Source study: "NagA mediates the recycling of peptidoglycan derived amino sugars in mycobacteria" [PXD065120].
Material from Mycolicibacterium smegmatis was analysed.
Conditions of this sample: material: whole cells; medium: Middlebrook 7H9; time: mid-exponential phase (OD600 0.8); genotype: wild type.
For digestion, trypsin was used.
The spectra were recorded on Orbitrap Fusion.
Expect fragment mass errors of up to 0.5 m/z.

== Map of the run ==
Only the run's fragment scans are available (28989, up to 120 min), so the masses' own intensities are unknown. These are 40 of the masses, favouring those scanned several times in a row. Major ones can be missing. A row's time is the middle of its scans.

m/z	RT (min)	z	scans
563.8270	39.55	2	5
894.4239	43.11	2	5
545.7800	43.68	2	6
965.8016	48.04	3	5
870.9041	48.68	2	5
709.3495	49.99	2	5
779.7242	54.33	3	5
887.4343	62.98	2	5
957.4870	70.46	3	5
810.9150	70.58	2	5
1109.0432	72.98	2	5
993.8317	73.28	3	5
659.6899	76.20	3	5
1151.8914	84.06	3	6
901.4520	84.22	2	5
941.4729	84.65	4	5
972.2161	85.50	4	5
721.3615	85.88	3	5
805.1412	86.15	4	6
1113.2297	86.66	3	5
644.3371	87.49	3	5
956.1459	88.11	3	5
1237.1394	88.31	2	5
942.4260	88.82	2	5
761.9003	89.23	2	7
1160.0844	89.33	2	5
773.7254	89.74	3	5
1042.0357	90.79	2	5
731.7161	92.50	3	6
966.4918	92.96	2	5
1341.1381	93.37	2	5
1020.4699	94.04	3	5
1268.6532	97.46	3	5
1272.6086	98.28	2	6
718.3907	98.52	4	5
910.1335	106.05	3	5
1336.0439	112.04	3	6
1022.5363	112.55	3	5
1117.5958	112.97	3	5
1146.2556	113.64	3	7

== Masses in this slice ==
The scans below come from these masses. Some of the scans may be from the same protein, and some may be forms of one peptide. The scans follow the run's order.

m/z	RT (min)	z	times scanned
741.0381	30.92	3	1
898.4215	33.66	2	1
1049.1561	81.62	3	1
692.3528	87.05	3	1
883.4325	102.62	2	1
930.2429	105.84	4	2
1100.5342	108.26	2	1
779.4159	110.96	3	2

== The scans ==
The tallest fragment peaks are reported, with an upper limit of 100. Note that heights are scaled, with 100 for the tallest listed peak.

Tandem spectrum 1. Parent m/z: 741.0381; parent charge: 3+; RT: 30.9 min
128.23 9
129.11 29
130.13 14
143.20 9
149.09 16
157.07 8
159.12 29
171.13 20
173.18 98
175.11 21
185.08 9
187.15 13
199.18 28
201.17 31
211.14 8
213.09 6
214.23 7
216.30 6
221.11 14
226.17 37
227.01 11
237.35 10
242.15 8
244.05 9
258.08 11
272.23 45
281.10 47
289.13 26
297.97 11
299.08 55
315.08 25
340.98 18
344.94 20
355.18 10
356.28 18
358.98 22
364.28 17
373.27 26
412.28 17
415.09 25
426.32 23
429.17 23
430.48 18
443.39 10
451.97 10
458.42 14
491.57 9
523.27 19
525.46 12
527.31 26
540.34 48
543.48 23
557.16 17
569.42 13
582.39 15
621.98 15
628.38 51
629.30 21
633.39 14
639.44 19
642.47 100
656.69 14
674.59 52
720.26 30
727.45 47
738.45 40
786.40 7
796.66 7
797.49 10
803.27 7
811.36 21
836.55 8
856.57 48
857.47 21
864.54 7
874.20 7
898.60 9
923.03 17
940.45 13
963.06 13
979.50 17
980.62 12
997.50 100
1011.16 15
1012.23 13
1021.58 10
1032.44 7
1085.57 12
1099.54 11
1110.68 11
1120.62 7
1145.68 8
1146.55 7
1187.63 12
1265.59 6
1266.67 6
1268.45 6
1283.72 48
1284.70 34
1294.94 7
Labelled peaks: 175.11 y1, 289.13 y3, 527.31 y5, 628.38 y6, 727.45 y7, 364.28 y7++, 856.57 y8, 1099.54 y10, 1283.72 y12, 642.47 y12++, 1011.16 y19++, 201.17 b2, 242.15 b5++, 797.49 b15++, 157.07 y1-H2O, 272.23 y3-NH3, 1265.59 y12-H2O, 796.66 y15-H2O++, 173.18 a2, 426.32 y4 or b4, 674.59 y19+++ or b13-H2O++, 898.60 y17++ or b17++, 159.12 W immonium, 629.30 y6 isotope, 857.47 y8 isotope, 1284.70 y12 isotope
Call: TVPKGEQPTPSGWEVTTHGGR (almost certain)
From: Imidazole glycerol phosphate synthase subunit HisF (hisF, A0QX87)

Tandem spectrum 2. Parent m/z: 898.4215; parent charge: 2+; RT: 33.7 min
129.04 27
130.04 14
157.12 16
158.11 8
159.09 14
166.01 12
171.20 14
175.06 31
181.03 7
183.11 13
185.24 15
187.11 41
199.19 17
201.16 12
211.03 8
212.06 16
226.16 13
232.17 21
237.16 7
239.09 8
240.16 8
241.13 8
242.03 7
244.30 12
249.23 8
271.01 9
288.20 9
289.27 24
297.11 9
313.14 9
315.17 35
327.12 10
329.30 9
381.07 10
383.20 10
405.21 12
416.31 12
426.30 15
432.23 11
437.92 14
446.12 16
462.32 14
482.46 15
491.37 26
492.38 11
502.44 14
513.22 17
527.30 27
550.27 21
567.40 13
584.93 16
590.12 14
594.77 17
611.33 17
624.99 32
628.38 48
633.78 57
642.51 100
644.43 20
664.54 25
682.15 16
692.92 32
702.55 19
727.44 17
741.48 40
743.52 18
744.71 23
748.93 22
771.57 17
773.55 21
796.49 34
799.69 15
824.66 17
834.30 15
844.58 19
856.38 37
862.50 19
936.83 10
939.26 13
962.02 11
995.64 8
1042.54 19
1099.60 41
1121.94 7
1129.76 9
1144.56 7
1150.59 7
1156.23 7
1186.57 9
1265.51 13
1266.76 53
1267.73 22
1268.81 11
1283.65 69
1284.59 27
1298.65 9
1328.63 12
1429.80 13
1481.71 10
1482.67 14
Against scan 1, the neutral mass is about 425.26 Da lighter. The peaks in common include that scan's y3, y5, y6, y7, y8, y10, y12 and y12++.
Labelled peaks: 175.06 y1, 232.17 y2, 289.27 y3, 426.30 y4, 527.30 y5, 628.38 y6, 727.44 y7, 856.38 y8, 1042.54 y9, 1099.60 y10, 550.27 y10++, 1186.57 y11, 1283.65 y12, 642.51 y12++, 692.92 y13++, 1481.71 y14, 741.48 y14++, 187.11 b2, 315.17 b3, 513.22 b5, 157.12 y1-H2O, 611.33 y6-NH3, 796.49 y15-H2O++, 297.11 b3-H2O, 1150.59 b11-H2O, 1284.59 y12 isotope
Call: GEQPTPSGWEVTTHGGR (almost certain)
From: Imidazole glycerol phosphate synthase subunit HisF (hisF, A0QX87)

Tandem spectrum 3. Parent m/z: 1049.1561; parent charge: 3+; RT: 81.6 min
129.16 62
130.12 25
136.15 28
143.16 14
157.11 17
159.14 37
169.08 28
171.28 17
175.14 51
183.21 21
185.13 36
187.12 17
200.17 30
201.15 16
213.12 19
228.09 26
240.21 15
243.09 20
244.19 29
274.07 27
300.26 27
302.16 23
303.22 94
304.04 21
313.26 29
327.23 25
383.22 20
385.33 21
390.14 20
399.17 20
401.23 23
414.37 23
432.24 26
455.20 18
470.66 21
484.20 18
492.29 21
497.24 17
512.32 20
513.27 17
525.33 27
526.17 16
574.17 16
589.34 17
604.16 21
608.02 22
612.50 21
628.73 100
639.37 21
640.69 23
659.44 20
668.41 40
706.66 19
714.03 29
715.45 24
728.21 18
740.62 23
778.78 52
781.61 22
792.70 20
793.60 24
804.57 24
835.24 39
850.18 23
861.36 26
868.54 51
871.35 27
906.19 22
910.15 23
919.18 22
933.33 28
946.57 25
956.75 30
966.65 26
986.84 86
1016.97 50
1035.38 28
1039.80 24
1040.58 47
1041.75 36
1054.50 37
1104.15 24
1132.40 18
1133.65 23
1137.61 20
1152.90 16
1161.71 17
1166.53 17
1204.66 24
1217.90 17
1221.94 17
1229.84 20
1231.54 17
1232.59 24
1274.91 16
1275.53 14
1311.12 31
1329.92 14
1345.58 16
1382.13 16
Labelled peaks: 175.14 y1, 303.22 y2, 668.41 y5, 868.54 y7, 1054.50 y8, 714.03 y11++, 1229.84 y19++, 1311.12 y20++, 185.13 b2, 313.26 b3, 525.33 b5, 628.73 b10++, 778.78 b13++, 401.23 y3-NH3, 136.15 Y immonium, 159.14 W immonium
Call: LAQVLYHDWEAETYDEKWSISYDQR (almost certain)
From: Methyltransferase, UbiE/COQ5 family protein (MSMEG_1049, A0QRA8)

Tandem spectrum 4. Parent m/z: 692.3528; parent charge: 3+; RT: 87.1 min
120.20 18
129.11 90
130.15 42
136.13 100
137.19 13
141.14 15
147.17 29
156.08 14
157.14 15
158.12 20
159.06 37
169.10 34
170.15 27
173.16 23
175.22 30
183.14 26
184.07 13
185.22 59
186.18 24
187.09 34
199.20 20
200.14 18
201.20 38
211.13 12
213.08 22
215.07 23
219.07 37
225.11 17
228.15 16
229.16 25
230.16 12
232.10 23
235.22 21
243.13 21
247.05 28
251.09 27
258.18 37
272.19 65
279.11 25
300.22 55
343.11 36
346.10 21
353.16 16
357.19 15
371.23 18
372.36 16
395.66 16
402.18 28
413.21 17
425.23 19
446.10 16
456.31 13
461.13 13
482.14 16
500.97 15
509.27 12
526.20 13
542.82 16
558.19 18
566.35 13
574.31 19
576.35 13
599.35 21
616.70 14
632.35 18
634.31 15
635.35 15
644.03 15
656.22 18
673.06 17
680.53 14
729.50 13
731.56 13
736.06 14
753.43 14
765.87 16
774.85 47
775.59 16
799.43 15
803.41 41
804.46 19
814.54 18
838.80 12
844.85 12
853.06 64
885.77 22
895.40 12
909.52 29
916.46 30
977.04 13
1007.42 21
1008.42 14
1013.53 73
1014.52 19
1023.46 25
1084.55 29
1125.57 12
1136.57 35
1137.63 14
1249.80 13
Labelled peaks: 147.17 y1, 576.35 y5, 1023.46 y9, 1136.57 y10, 774.85 y14++, 853.06 y16++, 129.11 b2, 258.18 b3, 371.23 b4, 509.27 b6-H2O, 566.35 b7-H2O, 909.52 y8 or y17++, 1137.63 y10 isotope
Call: GAELGVGEILLNSMDRDGTK (almost certain)
From: Imidazole glycerol phosphate synthase subunit HisF (hisF, A0QX87)

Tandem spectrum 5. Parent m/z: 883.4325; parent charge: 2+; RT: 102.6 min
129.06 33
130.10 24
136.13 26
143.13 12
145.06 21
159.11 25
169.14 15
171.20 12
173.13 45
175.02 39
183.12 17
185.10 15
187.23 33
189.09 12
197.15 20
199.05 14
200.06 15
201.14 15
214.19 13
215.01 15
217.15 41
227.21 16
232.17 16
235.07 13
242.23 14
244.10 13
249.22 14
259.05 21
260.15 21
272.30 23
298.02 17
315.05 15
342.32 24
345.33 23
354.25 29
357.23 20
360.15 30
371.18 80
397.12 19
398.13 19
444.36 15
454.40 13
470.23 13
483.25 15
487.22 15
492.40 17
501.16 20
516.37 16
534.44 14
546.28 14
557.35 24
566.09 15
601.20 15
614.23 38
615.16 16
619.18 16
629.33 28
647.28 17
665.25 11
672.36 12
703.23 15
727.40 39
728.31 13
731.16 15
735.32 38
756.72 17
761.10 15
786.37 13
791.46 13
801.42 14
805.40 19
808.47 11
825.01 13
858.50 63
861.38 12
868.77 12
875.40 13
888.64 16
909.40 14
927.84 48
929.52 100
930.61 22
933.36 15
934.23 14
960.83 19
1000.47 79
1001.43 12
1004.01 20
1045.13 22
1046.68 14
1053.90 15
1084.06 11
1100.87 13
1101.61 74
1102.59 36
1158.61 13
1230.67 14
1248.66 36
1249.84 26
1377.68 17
Labelled peaks: 175.02 y1, 557.35 y4, 614.23 y5, 727.40 y6, 858.50 y7, 929.52 y8, 1000.47 y9, 1101.61 y10, 1248.66 y11, 1377.68 y12, 173.13 b2, 260.15 b3, 665.25 b6, 354.25 y3-NH3, 1230.67 y11-H2O, 647.28 b6-H2O, 145.06 a2, 232.17 a3, 371.18 y3 or b4-H2O, 159.11 W immonium, 615.16 y5 isotope, 728.31 y6 isotope, 930.61 y8 isotope, 1001.43 y9 isotope, 1102.59 y10 isotope, 1249.84 y11 isotope
Call: TASEEFTAAMLGWPVR (almost certain)
From: Methyltransferase, UbiE/COQ5 family protein (MSMEG_1049, A0QRA8)

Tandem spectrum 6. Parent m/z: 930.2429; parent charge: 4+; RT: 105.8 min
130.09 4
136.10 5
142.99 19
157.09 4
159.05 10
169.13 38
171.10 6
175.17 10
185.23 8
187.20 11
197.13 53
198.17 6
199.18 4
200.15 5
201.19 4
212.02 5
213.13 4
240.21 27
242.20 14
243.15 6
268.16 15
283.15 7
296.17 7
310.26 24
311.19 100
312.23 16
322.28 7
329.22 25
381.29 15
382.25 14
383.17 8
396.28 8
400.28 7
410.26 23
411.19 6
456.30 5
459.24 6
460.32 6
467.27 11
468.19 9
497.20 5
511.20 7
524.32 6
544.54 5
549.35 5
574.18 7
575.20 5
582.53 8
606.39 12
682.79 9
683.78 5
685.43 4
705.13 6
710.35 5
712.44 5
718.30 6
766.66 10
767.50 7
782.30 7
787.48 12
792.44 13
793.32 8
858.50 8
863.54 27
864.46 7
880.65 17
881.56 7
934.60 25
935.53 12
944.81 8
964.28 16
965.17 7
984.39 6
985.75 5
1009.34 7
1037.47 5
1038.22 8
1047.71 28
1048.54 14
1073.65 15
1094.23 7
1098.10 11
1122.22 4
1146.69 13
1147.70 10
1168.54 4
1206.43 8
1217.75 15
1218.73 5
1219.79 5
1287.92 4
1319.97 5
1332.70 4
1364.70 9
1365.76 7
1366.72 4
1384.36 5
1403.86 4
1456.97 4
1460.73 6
Labelled peaks: 175.17 y1, 322.28 y2, 459.24 y3, 606.39 y4, 792.44 y6, 863.54 y7, 1047.71 y9, 524.32 y9++, 1146.69 y10, 1217.75 y11, 1332.70 y12, 1460.73 y14, 766.66 y15++, 964.28 y19++, 1319.97 y26++, 142.99 b2, 242.20 b3, 329.22 b4, 787.48 b18++, 1094.23 b24++, 311.19 b4-H2O, 410.26 b5-H2O, 400.28 a5, 934.60 y8 or b11-H2O, 411.19 b5-H2O isotope, 793.32 y6 isotope, 864.46 y7 isotope, 1048.54 y9 isotope, 1147.70 y10 isotope, 1218.73 y11 isotope
Call: AAVSVPVIASGGAGAVEHFAPAVQAGADAVLAASVFHFR (almost certain)
From: Imidazole glycerol phosphate synthase subunit HisF (hisF, A0QX87)

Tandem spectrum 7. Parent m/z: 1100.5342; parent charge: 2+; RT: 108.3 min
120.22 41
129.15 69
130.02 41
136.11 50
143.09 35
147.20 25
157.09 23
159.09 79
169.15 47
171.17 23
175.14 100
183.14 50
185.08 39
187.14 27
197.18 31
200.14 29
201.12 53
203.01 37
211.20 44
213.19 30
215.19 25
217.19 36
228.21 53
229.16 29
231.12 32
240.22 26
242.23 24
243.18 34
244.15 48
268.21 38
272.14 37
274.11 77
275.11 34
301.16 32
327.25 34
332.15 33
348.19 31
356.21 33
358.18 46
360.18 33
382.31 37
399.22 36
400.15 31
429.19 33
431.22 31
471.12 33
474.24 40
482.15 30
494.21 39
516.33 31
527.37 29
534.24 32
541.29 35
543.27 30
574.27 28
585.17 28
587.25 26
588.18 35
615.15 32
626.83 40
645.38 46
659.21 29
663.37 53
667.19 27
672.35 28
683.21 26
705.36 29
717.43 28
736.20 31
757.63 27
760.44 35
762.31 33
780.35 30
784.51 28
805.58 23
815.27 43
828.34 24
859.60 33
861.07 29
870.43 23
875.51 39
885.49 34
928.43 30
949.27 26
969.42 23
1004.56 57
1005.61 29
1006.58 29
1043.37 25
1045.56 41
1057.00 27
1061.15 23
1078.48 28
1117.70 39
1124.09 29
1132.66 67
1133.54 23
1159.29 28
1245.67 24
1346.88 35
Labelled peaks: 175.14 y1, 574.27 y4, 645.38 y5, 760.44 y6, 859.60 y7, 1045.56 y8, 1132.66 y9, 1245.67 y10, 1346.88 y11, 861.07 y14++, 157.09 y1-H2O, 201.12 b2-H2O, 348.19 b3-H2O, 159.09 W immonium, 1133.54 y9 isotope
Call: FAFNSWTTLSWVDANVWR (highly likely)
From: Methyltransferase, UbiE/COQ5 family protein (MSMEG_1049, A0QRA8)

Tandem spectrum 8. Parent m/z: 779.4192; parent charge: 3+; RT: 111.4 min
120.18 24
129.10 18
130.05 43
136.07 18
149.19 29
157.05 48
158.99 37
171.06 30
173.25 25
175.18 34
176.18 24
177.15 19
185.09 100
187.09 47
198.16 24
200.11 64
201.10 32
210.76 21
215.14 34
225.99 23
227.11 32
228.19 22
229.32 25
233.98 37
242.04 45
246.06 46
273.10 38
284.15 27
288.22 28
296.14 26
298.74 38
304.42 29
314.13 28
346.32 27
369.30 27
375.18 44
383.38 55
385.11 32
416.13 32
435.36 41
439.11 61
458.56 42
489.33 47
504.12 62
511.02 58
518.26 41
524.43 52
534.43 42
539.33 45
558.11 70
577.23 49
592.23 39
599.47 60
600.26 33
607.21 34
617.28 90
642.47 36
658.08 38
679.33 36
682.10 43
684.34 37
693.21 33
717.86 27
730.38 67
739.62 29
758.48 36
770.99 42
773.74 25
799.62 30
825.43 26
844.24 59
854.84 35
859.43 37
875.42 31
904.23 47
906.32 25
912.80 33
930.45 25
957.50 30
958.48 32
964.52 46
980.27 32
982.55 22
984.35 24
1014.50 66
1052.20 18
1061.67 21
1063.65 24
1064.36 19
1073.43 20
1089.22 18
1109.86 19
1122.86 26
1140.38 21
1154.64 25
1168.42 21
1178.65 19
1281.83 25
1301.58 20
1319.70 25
Labelled peaks: 175.18 y1, 246.06 y2, 173.25 y3++, 489.33 y5, 617.28 y6, 730.38 y7, 957.50 y9, 592.23 y11++, 739.62 y13++, 185.09 b2, 314.13 b3, 859.43 b9, 577.23 b11++, 825.43 y8-H2O, 296.14 b3-H2O, 157.05 y1-H2O or a2, 773.74 precursor-H2O+++, 120.18 F immonium
Call: ALELGC[Carbamidomethyl]GTGFFLLNLIQSGVAR (almost certain)
From: Methyltransferase, UbiE/COQ5 family protein (MSMEG_1049, A0QRA8)

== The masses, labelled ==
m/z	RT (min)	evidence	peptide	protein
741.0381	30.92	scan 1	TVPKGEQPTPSGWEVTTHGGR	hisF
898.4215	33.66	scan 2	GEQPTPSGWEVTTHGGR	hisF
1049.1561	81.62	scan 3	LAQVLYHDWEAETYDEKWSISYDQR	Methyltransferase, UbiE/COQ5 family protein (A0QRA8)
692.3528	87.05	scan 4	GAELGVGEILLNSMDRDGTK	hisF
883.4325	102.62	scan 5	TASEEFTAAMLGWPVR	Methyltransferase, UbiE/COQ5 family protein (A0QRA8)
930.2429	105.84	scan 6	AAVSVPVIASGGAGAVEHFAPAVQAGADAVLAASVFHFR	hisF
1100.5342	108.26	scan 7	FAFNSWTTLSWVDANVWR	Methyltransferase, UbiE/COQ5 family protein (A0QRA8)
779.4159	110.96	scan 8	ALELGC[Carbamidomethyl]GTGFFLLNLIQSGVAR	Methyltransferase, UbiE/COQ5 family protein (A0QRA8)

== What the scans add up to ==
- Scans 1, 2, 4 and 6: 4 peptides of Imidazole glycerol phosphate synthase subunit HisF (hisF, A0QX87). These scans cover residues 138-158, 172-191 and 204-242 of its 261 residues.
- Scans 3, 5, 7 and 8: 4 peptides of Methyltransferase, UbiE/COQ5 family protein (MSMEG_1049, A0QRA8). These scans cover residues 30-54, 80-101, 257-272 and 290-307 of its 326 residues.